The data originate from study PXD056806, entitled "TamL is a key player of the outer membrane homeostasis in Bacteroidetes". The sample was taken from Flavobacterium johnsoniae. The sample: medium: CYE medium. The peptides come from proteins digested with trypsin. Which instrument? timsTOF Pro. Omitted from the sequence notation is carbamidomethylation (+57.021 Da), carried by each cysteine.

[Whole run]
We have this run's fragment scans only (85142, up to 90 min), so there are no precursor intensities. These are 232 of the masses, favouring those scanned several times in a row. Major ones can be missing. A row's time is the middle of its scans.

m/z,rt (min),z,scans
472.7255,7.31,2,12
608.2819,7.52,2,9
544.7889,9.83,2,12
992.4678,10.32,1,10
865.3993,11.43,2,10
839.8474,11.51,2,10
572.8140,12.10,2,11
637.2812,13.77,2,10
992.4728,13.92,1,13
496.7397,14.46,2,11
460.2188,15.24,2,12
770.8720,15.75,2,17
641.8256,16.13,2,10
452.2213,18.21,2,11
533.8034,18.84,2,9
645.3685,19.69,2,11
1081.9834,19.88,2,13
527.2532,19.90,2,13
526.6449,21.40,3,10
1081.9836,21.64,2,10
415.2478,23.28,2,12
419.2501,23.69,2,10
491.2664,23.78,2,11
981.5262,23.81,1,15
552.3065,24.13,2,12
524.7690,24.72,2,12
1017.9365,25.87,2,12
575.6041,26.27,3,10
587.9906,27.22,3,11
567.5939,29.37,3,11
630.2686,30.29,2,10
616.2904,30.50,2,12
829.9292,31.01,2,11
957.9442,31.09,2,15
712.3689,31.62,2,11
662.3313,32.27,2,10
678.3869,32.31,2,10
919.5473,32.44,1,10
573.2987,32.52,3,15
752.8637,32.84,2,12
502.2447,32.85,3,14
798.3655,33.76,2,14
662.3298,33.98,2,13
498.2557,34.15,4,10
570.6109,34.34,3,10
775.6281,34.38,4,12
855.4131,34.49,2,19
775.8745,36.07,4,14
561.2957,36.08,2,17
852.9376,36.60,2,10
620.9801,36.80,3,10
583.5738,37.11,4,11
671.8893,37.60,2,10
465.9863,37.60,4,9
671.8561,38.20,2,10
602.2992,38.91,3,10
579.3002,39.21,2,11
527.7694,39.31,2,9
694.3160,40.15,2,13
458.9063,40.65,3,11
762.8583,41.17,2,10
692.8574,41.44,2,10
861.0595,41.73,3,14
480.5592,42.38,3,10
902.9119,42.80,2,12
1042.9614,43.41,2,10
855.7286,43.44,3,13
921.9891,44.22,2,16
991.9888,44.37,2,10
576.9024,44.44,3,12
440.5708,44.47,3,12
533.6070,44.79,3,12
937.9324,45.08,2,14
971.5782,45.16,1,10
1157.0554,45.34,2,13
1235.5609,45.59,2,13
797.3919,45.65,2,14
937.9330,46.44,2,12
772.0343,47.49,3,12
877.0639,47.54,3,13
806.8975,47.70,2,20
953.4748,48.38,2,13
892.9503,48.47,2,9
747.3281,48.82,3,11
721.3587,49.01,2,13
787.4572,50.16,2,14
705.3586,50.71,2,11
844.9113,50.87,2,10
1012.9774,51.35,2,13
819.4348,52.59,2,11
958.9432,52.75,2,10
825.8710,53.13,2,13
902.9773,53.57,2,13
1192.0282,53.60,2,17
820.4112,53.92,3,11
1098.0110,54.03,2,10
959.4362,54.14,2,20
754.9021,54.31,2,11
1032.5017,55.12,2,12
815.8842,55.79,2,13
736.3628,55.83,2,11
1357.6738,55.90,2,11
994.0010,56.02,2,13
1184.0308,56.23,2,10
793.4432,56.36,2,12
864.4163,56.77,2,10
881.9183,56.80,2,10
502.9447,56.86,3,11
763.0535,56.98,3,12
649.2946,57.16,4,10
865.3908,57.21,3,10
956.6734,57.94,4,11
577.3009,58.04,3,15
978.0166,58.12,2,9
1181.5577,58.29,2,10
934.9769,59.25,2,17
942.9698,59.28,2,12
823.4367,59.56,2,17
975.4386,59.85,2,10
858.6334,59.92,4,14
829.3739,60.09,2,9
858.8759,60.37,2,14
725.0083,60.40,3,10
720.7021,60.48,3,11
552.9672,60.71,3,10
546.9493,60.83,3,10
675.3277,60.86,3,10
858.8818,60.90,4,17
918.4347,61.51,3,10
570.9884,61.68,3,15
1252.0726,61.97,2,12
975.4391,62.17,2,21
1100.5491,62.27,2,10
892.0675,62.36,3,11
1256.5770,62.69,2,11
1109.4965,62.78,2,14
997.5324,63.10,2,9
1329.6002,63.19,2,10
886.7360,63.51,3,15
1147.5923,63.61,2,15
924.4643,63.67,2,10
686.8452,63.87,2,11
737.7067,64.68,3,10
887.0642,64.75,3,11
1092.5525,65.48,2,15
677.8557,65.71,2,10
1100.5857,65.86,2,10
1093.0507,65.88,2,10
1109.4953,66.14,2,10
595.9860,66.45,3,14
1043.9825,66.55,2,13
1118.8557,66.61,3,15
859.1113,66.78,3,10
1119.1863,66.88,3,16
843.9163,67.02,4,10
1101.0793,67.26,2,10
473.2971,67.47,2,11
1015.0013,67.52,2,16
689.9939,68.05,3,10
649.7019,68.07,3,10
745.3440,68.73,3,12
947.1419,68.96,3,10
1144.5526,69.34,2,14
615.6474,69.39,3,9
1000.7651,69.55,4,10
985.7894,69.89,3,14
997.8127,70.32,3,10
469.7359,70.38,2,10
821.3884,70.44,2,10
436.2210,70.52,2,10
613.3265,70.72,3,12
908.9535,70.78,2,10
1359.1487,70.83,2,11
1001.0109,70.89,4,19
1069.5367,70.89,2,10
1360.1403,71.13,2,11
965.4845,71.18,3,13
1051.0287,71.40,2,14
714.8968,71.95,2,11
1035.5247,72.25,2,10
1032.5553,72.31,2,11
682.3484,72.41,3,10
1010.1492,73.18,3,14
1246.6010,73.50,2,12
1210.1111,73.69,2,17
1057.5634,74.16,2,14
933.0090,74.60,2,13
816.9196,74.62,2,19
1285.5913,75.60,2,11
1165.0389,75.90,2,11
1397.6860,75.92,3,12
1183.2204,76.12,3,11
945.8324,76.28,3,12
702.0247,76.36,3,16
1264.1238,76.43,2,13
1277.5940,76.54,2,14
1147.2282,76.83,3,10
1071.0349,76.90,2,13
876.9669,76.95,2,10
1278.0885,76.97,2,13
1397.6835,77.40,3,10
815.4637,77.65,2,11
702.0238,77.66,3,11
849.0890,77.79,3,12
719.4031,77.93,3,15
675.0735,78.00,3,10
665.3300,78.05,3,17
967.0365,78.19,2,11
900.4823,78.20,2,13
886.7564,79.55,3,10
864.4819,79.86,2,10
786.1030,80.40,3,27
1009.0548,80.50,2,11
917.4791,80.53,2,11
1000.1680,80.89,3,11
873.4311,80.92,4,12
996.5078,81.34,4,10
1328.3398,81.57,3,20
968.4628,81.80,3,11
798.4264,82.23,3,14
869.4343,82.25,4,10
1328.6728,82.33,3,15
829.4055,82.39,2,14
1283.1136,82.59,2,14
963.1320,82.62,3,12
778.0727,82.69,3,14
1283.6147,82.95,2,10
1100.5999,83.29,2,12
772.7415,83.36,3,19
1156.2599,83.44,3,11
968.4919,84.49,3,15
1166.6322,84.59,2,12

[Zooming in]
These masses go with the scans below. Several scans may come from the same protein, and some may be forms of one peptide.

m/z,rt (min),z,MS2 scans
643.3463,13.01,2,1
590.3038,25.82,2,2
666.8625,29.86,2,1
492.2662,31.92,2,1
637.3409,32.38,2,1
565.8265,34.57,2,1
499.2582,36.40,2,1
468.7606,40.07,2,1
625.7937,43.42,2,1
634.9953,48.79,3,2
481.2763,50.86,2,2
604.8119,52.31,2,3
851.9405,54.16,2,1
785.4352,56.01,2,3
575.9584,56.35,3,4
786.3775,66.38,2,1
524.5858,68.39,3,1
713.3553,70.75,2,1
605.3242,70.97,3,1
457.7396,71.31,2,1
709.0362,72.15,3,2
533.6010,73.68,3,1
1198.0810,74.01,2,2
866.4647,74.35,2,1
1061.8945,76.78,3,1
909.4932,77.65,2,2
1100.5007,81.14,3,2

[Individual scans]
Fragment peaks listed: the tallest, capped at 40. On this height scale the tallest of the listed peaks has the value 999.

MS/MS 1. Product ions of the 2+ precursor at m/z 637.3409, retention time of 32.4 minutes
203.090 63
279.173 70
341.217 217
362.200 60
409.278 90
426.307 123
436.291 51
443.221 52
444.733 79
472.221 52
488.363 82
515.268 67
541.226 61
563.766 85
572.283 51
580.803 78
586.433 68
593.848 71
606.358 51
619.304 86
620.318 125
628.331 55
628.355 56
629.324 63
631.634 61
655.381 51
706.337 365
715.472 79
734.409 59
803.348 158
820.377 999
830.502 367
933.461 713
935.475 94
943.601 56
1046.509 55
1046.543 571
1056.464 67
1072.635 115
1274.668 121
Top candidate: LNLINSEQSQK (prob. 99%)
From: Methyltransferase domain-containing protein (SAMN05444388_108180, A0A1M5RKL3)
Annotated peaks:
362.200	y3
619.304	y5
706.337	y6
820.377	y7
933.461	y8
1046.543	y9
580.803	y10++
341.217	b3
655.381	b6
803.348	y7-NH3
515.268	y9-NH3++
572.283	y10-NH3++
436.291	b4-H2O
628.331	precursor-H2O++

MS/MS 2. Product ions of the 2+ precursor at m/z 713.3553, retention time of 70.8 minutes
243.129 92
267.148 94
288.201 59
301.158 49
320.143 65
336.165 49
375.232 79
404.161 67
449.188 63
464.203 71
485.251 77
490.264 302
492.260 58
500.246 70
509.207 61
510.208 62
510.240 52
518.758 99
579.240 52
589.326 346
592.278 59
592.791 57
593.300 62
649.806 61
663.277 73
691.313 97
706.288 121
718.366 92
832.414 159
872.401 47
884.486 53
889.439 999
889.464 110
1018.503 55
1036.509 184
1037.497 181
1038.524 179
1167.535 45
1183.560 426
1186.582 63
Top candidate: IEFFGNEVDSIR (prob. 99%)
From: Transcription-repair-coupling factor (mfd, A5FKM8)
Annotated peaks:
288.201	y2
375.232	y3
490.264	y4
589.326	y5
718.366	y6
832.414	y7
889.439	y8
1036.509	y9
518.758	y9++
1183.560	y10
872.401	y8-NH3
1018.503	y9-H2O
510.240	y9-NH3++
691.313	b6-NH3

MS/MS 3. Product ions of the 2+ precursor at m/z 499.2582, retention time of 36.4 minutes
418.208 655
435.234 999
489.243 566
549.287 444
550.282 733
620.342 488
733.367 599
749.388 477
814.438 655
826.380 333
Top candidate: FTSLNPYR (prob. 90%)
From: GH3 auxin-responsive promoter (BKM63_09560, A0A1J7BTH4)
Annotated peaks:
435.234	y3
549.287	y4
749.388	y6
418.208	y3-NH3

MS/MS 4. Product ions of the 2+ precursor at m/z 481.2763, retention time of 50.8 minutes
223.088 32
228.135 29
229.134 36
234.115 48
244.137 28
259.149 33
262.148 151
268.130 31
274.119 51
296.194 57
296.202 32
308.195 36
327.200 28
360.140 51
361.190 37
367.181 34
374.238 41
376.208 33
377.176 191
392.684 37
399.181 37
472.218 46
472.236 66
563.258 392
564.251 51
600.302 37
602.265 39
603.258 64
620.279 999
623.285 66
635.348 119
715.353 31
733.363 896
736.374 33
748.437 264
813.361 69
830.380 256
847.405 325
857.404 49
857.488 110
Top candidate: NVLNFVQK (prob. 90%)
From: Transcription-repair-coupling factor (mfd, A5FKM8)
Annotated peaks:
374.238	y3
635.348	y5
748.437	y6
327.200	b3
Likely co-fragmented peptide: LNLGWDSR, charge 2, m/z 480.75; its peaks: b2 228.135, y3 377.176, y4 563.258, y5 620.279, y6 733.363, y7 847.405

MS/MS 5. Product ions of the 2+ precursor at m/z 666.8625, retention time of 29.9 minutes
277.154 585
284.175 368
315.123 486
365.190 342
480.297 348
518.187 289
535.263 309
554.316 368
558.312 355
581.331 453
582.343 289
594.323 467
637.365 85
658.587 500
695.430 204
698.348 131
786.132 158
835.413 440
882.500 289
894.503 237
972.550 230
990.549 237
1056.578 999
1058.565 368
Top candidate: YISSTSLTPVHK (prob. 90%)
From: Alkylhydroperoxidase AhpD family core domain-containing protein (SAMN05444388_1037, A0A1M5KD05)
Annotated peaks:
284.175	y2
480.297	y4
581.331	y5
882.500	y8
1056.578	y10
277.154	b2
835.413	b8-H2O

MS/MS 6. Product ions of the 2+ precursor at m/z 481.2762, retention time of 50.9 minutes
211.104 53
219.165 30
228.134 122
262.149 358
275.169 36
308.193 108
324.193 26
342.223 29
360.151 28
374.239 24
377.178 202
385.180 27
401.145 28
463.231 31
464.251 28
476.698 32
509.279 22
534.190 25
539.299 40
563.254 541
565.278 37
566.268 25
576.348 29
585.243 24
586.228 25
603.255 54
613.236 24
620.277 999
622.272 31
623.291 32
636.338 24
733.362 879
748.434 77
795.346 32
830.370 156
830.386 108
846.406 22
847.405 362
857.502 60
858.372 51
Top candidate: NVLNFVQK (prob. 90%)
From: Transcription-repair-coupling factor (mfd, A5FKM8)
Annotated peaks:
275.169	y2
374.239	y3
748.434	y6
Likely co-fragmented peptide: LNLGWDSR, charge 2, m/z 480.75; its peaks: b2 228.134, y2 262.149, y3 377.178, y4 563.254, y5 620.277, y6 733.362, y7 847.405

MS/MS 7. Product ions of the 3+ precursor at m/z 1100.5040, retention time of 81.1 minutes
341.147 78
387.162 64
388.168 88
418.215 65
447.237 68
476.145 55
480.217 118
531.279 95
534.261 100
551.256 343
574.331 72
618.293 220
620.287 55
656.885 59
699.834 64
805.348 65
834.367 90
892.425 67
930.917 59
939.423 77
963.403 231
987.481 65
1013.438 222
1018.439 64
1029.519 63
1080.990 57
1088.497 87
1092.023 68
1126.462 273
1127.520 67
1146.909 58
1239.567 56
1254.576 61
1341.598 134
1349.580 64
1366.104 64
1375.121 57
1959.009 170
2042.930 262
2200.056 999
Top candidate: GFQFAPDSYLQNELESSFIYEDTPDQMK (prob. 90%)
From: Transcription-repair-coupling factor (mfd, A5FKM8)
Annotated peaks:
618.293	y5
834.367	y7
963.403	y8
1126.462	y9
1239.567	y10
620.287	y10++
1375.121	y23++
480.217	b4
551.256	b5
1013.438	b9
1254.576	b11
1366.104	y23-H2O++
2042.930	b18-H2O
341.147	PDQ internal

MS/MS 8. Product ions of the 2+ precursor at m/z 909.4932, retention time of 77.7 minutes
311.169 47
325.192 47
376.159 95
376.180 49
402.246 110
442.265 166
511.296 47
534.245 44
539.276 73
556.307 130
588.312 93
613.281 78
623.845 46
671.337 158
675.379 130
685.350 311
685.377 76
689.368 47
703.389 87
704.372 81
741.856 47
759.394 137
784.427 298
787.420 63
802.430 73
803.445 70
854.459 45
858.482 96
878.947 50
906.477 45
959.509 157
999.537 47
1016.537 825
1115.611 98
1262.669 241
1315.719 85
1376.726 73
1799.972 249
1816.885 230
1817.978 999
Top candidate: ITINNFVGTVEDINLR (prob. 99%)
From: Mechanosensitive ion channel (SAMN05444388_10437, A0A1M5M3Q8)
Annotated peaks:
402.246	y3
759.394	y6
858.482	y7
959.509	y8
1016.537	y9
1115.611	y10
1262.669	y11
1376.726	y12
442.265	b4
556.307	b5
703.389	b6
802.430	b7
539.276	b5-NH3
685.377	b6-H2O
784.427	b7-H2O
675.379	a6
1817.978	precursor
376.159	NNF internal

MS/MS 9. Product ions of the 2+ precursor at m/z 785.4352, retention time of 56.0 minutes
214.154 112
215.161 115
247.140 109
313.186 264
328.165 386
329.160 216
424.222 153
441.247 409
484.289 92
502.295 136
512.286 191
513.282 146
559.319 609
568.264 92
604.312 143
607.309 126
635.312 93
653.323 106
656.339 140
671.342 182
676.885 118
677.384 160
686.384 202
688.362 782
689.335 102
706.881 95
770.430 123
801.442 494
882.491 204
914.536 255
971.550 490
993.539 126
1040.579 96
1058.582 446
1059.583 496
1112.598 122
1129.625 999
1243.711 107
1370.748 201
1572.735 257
Top candidate: AQQIASGLLEGNQIK (prob. 99%)
From: Transcription-repair-coupling factor (mfd, A5FKM8)
Annotated peaks:
502.295	y4
559.319	y5
688.362	y6
801.442	y7
914.536	y8
971.550	y9
1058.582	y10
1129.625	y11
1370.748	y13
328.165	b3
441.247	b4
512.286	b5
656.339	b7
882.491	b9
484.289	y4-H2O
671.342	y6-NH3
1040.579	y10-H2O
1112.598	y11-NH3
676.885	y13-H2O++
677.384	y13-NH3++
424.222	b4-NH3
993.539	b10-H2O
313.186	QIA internal
1059.583	y10 isotope

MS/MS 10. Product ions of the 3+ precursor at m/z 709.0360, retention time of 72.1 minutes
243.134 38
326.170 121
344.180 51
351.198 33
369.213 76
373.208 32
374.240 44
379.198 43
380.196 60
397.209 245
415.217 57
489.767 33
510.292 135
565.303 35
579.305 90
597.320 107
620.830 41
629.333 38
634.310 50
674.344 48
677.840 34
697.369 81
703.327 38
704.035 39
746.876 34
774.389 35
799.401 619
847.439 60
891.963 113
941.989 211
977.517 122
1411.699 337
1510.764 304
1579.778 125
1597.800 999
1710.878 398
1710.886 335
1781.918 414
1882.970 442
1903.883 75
Top candidate: ELTALSVGDYVTHIDHGIGK (prob. 90%)
From: Transcription-repair-coupling factor (mfd, A5FKM8)
Annotated peaks:
374.240	y4
977.517	y9
677.840	y12++
1411.699	y13
1510.764	y14
1597.800	y15
799.401	y15++
1710.878	y16
1781.918	y17
1882.970	y18
941.989	y18++
243.134	b2
344.180	b3
415.217	b4
746.876	y14-H2O++
1579.778	y15-H2O
847.439	y16-NH3++
326.170	b3-H2O
397.209	b4-H2O
510.292	b5-H2O
597.320	b6-H2O
373.208	TALS internal

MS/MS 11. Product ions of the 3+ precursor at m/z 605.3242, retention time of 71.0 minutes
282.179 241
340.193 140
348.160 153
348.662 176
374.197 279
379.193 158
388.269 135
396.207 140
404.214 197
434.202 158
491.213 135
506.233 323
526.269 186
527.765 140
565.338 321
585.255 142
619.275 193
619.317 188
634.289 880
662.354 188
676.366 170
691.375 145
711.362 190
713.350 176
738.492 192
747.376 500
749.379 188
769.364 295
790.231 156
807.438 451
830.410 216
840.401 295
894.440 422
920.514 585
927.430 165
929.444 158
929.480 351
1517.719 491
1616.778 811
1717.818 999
Top candidate: HAAPEQLFLNQASFIK (prob. 90%)
From: Transcription-repair-coupling factor (mfd, A5FKM8)
Annotated peaks:
565.338	y5
807.438	y7
404.214	y7++
920.514	y8
506.233	b5
634.289	b6
747.376	b7
374.197	b7++
894.440	b8
676.366	y6-NH3
769.364	b14-NH3++
434.202	QASF internal
Likely co-fragmented peptide: VTVDKFEASAGWFMTK, charge 3, m/z 606.30; its peaks: y4 526.269, y7 840.401, y8 927.430, y14 1616.778, y15 1717.818

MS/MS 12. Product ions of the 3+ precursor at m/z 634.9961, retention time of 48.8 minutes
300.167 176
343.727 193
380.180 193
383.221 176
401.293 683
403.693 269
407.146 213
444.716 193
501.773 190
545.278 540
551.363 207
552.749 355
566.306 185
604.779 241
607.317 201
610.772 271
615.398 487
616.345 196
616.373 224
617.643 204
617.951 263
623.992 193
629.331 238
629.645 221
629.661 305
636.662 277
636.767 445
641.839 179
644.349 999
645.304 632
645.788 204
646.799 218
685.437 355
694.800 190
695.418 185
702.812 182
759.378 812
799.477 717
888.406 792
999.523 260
Top candidate: RPYQVDETDNANVLLR (prob. 90%)
From: Transcription-repair-coupling factor (mfd, A5FKM8)
Annotated peaks:
401.293	y3
685.437	y6
799.477	y7
545.278	b4
644.349	b5
759.378	b6
888.406	b7
444.716	b7++
552.749	b9++
636.767	b11-NH3++

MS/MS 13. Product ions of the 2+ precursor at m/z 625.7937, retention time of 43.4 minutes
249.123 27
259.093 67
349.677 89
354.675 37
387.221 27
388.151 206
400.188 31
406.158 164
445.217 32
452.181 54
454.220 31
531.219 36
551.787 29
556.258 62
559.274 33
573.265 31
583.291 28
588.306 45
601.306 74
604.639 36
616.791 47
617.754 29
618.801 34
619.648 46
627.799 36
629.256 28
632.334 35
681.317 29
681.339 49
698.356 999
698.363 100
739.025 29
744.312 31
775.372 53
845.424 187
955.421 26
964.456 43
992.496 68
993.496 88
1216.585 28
Top candidate: EEFFPNTPNR (prob. 90%)
From: NADH-quinone oxidoreductase subunit H (nuoH, A5FKK0)
Annotated peaks:
601.306	y5
698.356	y6
349.677	y6++
845.424	y7
992.496	y8
259.093	b2
406.158	b3
583.291	y5-H2O
681.339	y6-NH3
388.151	b3-H2O
616.791	precursor-H2O++

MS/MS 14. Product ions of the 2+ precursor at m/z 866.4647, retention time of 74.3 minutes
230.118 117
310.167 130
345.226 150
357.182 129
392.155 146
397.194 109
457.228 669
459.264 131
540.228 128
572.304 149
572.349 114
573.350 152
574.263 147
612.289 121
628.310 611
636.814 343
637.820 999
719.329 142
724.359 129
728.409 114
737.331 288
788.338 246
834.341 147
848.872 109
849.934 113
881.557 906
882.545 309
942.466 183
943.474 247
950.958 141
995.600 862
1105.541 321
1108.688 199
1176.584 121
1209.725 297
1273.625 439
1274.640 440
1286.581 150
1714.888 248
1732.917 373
Top candidate: YNNMTLNPLVINVAR (prob. 99%)
From: GH3 auxin-responsive promoter (BKM63_09560, A0A1J7BTH4)
Annotated peaks:
345.226	y3
459.264	y4
572.349	y5
881.557	y8
995.600	y9
1108.688	y10
1209.725	y11
392.155	b3
737.331	b6
719.329	b6-H2O
834.341	b7-NH3

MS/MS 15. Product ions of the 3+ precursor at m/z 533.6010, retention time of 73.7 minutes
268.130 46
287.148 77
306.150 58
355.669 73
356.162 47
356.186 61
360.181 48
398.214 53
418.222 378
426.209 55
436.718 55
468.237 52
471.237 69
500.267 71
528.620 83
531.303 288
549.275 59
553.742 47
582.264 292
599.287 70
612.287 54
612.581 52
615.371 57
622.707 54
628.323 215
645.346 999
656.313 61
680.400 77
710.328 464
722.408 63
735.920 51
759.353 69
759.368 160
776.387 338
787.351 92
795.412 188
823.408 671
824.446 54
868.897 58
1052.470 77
Top candidate: FRYDQLMNLGWR (prob. 99%)
From: NADH-quinone oxidoreductase subunit H (nuoH, A5FKK0)
Annotated peaks:
418.222	y3
531.303	y4
645.346	y5
776.387	y6
582.264	b4
710.328	b5
355.669	b5++
823.408	b6
628.323	y5-NH3
759.368	y6-NH3
436.718	y7-NH3++
287.148	b2-NH3
795.412	a6
471.237	NLGW internal

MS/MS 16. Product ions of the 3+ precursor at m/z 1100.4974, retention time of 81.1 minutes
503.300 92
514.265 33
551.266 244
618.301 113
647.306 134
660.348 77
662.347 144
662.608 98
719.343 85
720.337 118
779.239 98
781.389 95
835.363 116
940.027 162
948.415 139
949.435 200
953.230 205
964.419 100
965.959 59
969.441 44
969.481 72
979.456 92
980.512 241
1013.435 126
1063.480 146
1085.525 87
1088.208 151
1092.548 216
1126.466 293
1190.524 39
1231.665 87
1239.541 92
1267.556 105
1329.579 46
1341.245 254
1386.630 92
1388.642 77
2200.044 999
Same precursor as scan 7 and at about the same time. Shared peaks include scan 7's b5, b9, y5, y9 and y10.
Top candidate: GFQFAPDSYLQNELESSFIYEDTPDQMK (prob. 90%)
From: Transcription-repair-coupling factor (mfd, A5FKM8)
Annotated peaks:
618.301	y5
719.343	y6
1126.466	y9
1239.541	y10
1386.630	y11
551.266	b5
1013.435	b9

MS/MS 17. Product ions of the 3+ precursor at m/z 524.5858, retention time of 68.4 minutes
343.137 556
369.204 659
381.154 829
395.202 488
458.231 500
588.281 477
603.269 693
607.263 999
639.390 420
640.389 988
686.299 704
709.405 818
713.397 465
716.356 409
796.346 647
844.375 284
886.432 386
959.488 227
Top candidate: NDGWNVIGIEPSDR (prob. 60%)
From: Methyltransferase domain-containing protein (SAMN05444388_108180, A0A1M5RKL3), if the peptide is right
Annotated peaks:
603.269	y5
716.356	y6
686.299	b6

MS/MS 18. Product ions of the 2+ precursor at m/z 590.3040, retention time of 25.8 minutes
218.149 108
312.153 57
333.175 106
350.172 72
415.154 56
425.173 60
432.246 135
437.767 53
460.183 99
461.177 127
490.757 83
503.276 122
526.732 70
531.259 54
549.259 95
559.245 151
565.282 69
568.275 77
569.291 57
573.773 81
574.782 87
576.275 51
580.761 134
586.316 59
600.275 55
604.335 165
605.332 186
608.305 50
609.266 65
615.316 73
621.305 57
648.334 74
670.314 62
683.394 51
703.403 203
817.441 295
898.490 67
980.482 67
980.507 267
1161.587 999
Top candidate: QAYNVTAVDAK (prob. 99%)
From: TonB-dependent receptor, plug (Fjoh_4269, A5FBZ7)
Annotated peaks:
218.149	y2
333.175	y3
432.246	y4
503.276	y5
604.335	y6
703.403	y7
817.441	y8
980.507	y9
490.757	y9++
576.275	b5
586.316	y6-H2O
460.183	b4-NH3
559.245	b5-NH3

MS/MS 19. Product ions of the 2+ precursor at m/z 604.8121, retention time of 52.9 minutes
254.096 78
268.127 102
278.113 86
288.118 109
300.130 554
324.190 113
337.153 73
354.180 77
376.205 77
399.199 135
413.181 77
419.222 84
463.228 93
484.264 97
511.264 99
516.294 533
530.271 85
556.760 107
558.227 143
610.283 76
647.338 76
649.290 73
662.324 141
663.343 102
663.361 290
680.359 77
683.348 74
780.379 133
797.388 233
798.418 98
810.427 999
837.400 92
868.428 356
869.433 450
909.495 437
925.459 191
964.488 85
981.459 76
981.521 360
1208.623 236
Top candidate: NGQVFFINNR (prob. 90%)
From: Transcription-repair-coupling factor (mfd, A5FKM8)
Annotated peaks:
516.294	y4
663.361	y5
810.427	y6
909.495	y7
300.130	b3
399.199	b4
1208.623	precursor

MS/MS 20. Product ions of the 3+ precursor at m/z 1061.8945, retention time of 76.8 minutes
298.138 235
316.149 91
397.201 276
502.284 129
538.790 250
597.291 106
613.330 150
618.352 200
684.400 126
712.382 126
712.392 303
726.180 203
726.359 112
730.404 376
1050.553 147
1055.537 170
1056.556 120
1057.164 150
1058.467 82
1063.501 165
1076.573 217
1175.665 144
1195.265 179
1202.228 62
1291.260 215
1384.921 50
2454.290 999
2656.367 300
Top candidate: DLSVITTPPPNRYPIETNVVGFNEEIIR (prob. 60%)
From: Transcription-repair-coupling factor (mfd, A5FKM8), if the peptide is right
Annotated peaks:
1076.573	y9
538.790	y9++
2454.290	y21
2656.367	y23
316.149	b3
730.404	b7
298.138	b3-H2O
397.201	b4-H2O
712.392	b7-H2O

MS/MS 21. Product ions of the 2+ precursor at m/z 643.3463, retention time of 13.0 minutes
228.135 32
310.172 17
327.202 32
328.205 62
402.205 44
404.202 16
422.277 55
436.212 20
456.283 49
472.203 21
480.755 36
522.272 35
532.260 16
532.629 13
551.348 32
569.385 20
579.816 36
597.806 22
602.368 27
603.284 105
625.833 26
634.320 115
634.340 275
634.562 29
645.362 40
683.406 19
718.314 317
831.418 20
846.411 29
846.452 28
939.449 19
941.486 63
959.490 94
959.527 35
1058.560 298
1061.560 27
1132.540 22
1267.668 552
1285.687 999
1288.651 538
Top candidate: QVVLKDAENNR (prob. 99%)
From: Mechanosensitive ion channel (SAMN05444388_10437, A0A1M5M3Q8)
Annotated peaks:
603.284	y5
718.314	y6
846.411	y7
959.490	y8
1058.560	y9
228.135	b2
327.202	b3
683.406	b6
941.486	y8-H2O
310.172	b3-NH3
422.277	b4-H2O
551.348	b5-NH3
634.340	precursor-H2O++
1285.687	precursor
456.283	VLKD internal

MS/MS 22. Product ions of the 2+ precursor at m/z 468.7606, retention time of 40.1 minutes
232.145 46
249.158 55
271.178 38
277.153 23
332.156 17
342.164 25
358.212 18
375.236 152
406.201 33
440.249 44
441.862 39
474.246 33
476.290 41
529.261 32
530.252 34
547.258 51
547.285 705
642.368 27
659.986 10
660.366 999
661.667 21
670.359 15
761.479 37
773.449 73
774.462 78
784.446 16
Top candidate: YLIGDTVR (prob. 99%)
From: GH3 auxin-responsive promoter (BKM63_09560, A0A1J7BTH4)
Annotated peaks:
375.236	y3
547.285	y5
660.366	y6
773.449	y7
277.153	b2
358.212	y3-NH3
530.252	y5-NH3
642.368	y6-H2O
249.158	a2

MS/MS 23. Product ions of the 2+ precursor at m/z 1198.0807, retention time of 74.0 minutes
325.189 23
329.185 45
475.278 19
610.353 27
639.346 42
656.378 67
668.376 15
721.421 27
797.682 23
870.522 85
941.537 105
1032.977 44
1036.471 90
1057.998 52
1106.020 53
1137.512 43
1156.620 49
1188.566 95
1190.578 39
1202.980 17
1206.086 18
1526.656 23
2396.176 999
Top candidate: ALFPNITLANTSNSDDSEVMQK (prob. 60%)
From: 3-phosphoshikimate 1-carboxyvinyltransferase (aroA, A0A1M5T8M1), if the peptide is right
Annotated peaks:
1106.020	y20++
656.378	b6
870.522	b8
941.537	b9
1156.620	b11
639.346	b6-NH3
325.189	PNI internal
329.185	NIT internal
610.353	PNITLA internal

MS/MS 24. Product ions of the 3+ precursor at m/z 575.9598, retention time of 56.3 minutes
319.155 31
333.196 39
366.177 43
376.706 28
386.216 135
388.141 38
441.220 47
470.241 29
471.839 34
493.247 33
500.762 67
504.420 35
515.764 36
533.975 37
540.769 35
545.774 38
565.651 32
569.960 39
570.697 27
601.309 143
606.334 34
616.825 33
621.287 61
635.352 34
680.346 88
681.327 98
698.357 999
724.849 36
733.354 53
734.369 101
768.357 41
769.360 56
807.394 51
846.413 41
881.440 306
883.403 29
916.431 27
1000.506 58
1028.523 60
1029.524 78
Relative to scan 13, this peptide measures about 475.28 Da heavier. Shared peaks include that scan's y5 and y6. Moved by the same mass: that scan's b2 to 734.369 (b6 here), b3 to 881.440 (b7 here).
Top candidate: LFSKEEFFPNTPNR (prob. 90%)
From: NADH-quinone oxidoreductase subunit H (nuoH, A5FKK0)
Annotated peaks:
386.216	y3
601.309	y5
698.357	y6
733.354	y12++
734.369	b6
881.440	b7
441.220	b7++
1028.523	b8
470.241	y4-NH3
680.346	y6-H2O
681.327	y6-NH3
724.849	y12-NH3++
1000.506	a8
569.960	precursor-H2O+++

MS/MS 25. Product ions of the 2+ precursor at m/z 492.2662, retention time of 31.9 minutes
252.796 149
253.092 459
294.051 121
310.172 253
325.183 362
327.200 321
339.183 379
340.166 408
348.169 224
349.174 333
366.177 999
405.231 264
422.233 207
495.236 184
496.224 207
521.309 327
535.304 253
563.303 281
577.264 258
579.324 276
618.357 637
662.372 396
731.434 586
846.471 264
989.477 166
Top candidate: HDIPVQFK (prob. 99%)
From: TonB-dependent receptor, plug (Fjoh_4269, A5FBZ7)
Annotated peaks:
422.233	y3
521.309	y4
618.357	y5
731.434	y6
846.471	y7
253.092	b2
366.177	b3
348.169	b3-H2O
325.183	PVQ internal

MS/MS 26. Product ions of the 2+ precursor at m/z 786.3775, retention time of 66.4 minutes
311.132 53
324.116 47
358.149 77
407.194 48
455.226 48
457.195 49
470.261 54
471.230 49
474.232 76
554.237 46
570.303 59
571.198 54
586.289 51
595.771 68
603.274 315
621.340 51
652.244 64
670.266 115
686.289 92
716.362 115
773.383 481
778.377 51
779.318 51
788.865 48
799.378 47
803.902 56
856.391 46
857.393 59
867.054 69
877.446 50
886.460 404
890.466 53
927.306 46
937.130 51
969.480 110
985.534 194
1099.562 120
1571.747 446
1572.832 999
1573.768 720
Top candidate: NDGWNVIGIEPSDR (prob. 99%)
From: Methyltransferase domain-containing protein (SAMN05444388_108180, A0A1M5RKL3)
Annotated peaks:
474.232	y4
603.274	y5
716.362	y6
773.383	y7
886.460	y8
985.534	y9
1099.562	y10
686.289	b6
799.378	b7
856.391	b8
969.480	b9
1571.747	precursor
358.149	GWN internal

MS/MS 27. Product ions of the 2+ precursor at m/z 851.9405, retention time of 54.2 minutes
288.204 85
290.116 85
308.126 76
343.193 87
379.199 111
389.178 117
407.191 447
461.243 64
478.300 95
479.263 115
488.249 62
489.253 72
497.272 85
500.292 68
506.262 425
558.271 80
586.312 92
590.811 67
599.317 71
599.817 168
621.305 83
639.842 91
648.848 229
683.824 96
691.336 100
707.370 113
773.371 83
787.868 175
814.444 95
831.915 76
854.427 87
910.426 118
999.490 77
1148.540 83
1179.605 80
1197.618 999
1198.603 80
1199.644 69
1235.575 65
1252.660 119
Top candidate: VSGYVPGTQLSNPDLR (prob. 90%)
From: SusC-like TonB-dependent receptor (Fjoh_2077, A5FI67)
Annotated peaks:
288.204	y2
500.292	y4
814.444	y7
1197.618	y11
599.317	y11++
648.848	y12++
407.191	b4
506.262	b5
1179.605	y11-H2O
590.811	y11-NH3++
639.842	y12-H2O++
389.178	b4-H2O
488.249	b5-H2O
379.199	a4
290.116	SGY-H2O internal
308.126	SGY internal
497.272	PGTQL internal

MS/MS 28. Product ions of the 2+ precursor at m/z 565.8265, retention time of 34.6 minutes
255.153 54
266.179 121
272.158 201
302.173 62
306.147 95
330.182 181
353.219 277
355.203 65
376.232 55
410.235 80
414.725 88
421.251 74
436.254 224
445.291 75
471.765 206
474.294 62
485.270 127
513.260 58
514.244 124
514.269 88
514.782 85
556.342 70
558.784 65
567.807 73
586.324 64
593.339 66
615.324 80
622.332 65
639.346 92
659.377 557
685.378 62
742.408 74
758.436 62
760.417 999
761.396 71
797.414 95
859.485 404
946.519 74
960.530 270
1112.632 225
Top candidate: GLTVTGQVVEK (prob. 99%)
From: TonB-dependent receptor, plug (Fjoh_4269, A5FBZ7)
Annotated peaks:
474.294	y4
659.377	y6
760.417	y7
859.485	y8
960.530	y9
272.158	b3
742.408	y7-H2O
471.765	y9-H2O++
353.219	b4-H2O
639.346	b7-H2O

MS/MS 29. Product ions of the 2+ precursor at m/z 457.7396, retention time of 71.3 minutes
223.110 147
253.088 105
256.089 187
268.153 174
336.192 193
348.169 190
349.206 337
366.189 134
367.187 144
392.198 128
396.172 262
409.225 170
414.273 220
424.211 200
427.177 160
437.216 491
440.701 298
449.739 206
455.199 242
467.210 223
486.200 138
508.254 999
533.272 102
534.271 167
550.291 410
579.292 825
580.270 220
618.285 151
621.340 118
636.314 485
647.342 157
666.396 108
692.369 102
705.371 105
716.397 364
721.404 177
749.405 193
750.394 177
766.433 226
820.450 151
Top candidate: HDIAAALGF (prob. 99%)
From: NADH-quinone oxidoreductase subunit H (nuoH, A5FKK0)
Annotated peaks:
223.110	y2
336.192	y3
437.216	b4
508.254	b5
579.292	b6
692.369	b7
749.405	b8
348.169	b3-H2O
366.189	b8-H2O++
721.404	a8

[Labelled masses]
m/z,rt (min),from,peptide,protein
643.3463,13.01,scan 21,QVVLKDAENNR,Mechanosensitive ion channel (A0A1M5M3Q8)
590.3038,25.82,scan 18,QAYNVTAVDAK,"TonB-dependent receptor, plug (A5FBZ7)"
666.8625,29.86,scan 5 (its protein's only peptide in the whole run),YISSTSLTPVHK,Alkylhydroperoxidase AhpD family core domain-containing protein (A0A1M5KD05) (rests on one peptide)
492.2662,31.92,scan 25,HDIPVQFK,"TonB-dependent receptor, plug (A5FBZ7)"
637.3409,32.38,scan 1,LNLINSEQSQK,Methyltransferase domain-containing protein (A0A1M5RKL3)
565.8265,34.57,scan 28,GLTVTGQVVEK,"TonB-dependent receptor, plug (A5FBZ7)"
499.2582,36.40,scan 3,FTSLNPYR,GH3 auxin-responsive promoter (A0A1J7BTH4)
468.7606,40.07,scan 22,YLIGDTVR,GH3 auxin-responsive promoter (A0A1J7BTH4)
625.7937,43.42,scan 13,EEFFPNTPNR,nuoH
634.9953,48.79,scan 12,RPYQVDETDNANVLLR,mfd
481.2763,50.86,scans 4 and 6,NVLNFVQK,mfd
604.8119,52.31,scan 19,NGQVFFINNR,mfd
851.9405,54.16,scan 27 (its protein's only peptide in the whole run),VSGYVPGTQLSNPDLR,SusC-like TonB-dependent receptor (A5FI67) (rests on one peptide)
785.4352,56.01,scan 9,AQQIASGLLEGNQIK,mfd
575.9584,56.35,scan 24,LFSKEEFFPNTPNR,nuoH
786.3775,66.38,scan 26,NDGWNVIGIEPSDR,Methyltransferase domain-containing protein (A0A1M5RKL3)
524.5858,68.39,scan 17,NDGWNVIGIEPSDR (uncertain),"Methyltransferase domain-containing protein (A0A1M5RKL3), if the peptide is right"
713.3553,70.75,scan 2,IEFFGNEVDSIR,mfd
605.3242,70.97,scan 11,HAAPEQLFLNQASFIK,mfd
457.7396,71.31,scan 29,HDIAAALGF,nuoH
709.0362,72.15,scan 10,ELTALSVGDYVTHIDHGIGK,mfd
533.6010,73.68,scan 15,FRYDQLMNLGWR,nuoH
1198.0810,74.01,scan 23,ALFPNITLANTSNSDDSEVMQK (uncertain),"aroA, if the peptide is right"
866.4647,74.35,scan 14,YNNMTLNPLVINVAR,GH3 auxin-responsive promoter (A0A1J7BTH4)
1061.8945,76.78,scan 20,DLSVITTPPPNRYPIETNVVGFNEEIIR (uncertain),"mfd, if the peptide is right"
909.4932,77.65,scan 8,ITINNFVGTVEDINLR,Mechanosensitive ion channel (A0A1M5M3Q8)
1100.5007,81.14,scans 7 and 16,GFQFAPDSYLQNELESSFIYEDTPDQMK,mfd

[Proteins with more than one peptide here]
- Scans 1 and 26: 2 peptides of Methyltransferase domain-containing protein (SAMN05444388_108180, A0A1M5RKL3). These scans cover residues 80-90 and 109-122 of its 282 residues. Scan 17 may belong here too.
- Scans 2, 4, 6, 7, 9, 10, 11, 12, 16 and 19: 8 peptides of Transcription-repair-coupling factor (mfd, A5FKM8). These scans cover residues 16-30, 91-106, 198-209, 285-300, 434-453, 541-568, 770-779 and 1074-1081 of its 1121 residues. Scan 20 may belong here too.
- Scans 3, 14 and 22: 3 peptides of GH3 auxin-responsive promoter (BKM63_09560, A0A1J7BTH4). These scans cover residues 345-360 and 452-466 of its 507 residues.
- Scans 8 and 21: 2 peptides of Mechanosensitive ion channel (SAMN05444388_10437, A0A1M5M3Q8). These scans cover residues 123-149 of its 278 residues.
- Scans 13, 15, 24 and 29: 4 peptides of NADH-quinone oxidoreductase subunit H (nuoH, A5FKK0). These scans cover residues 62-75, 311-322 and 342-350 of its 350 residues.
- Scans 18, 25 and 28: 3 peptides of TonB-dependent receptor, plug (Fjoh_4269, A5FBZ7). These scans cover residues 26-36, 126-136 and 736-743 of its 797 residues.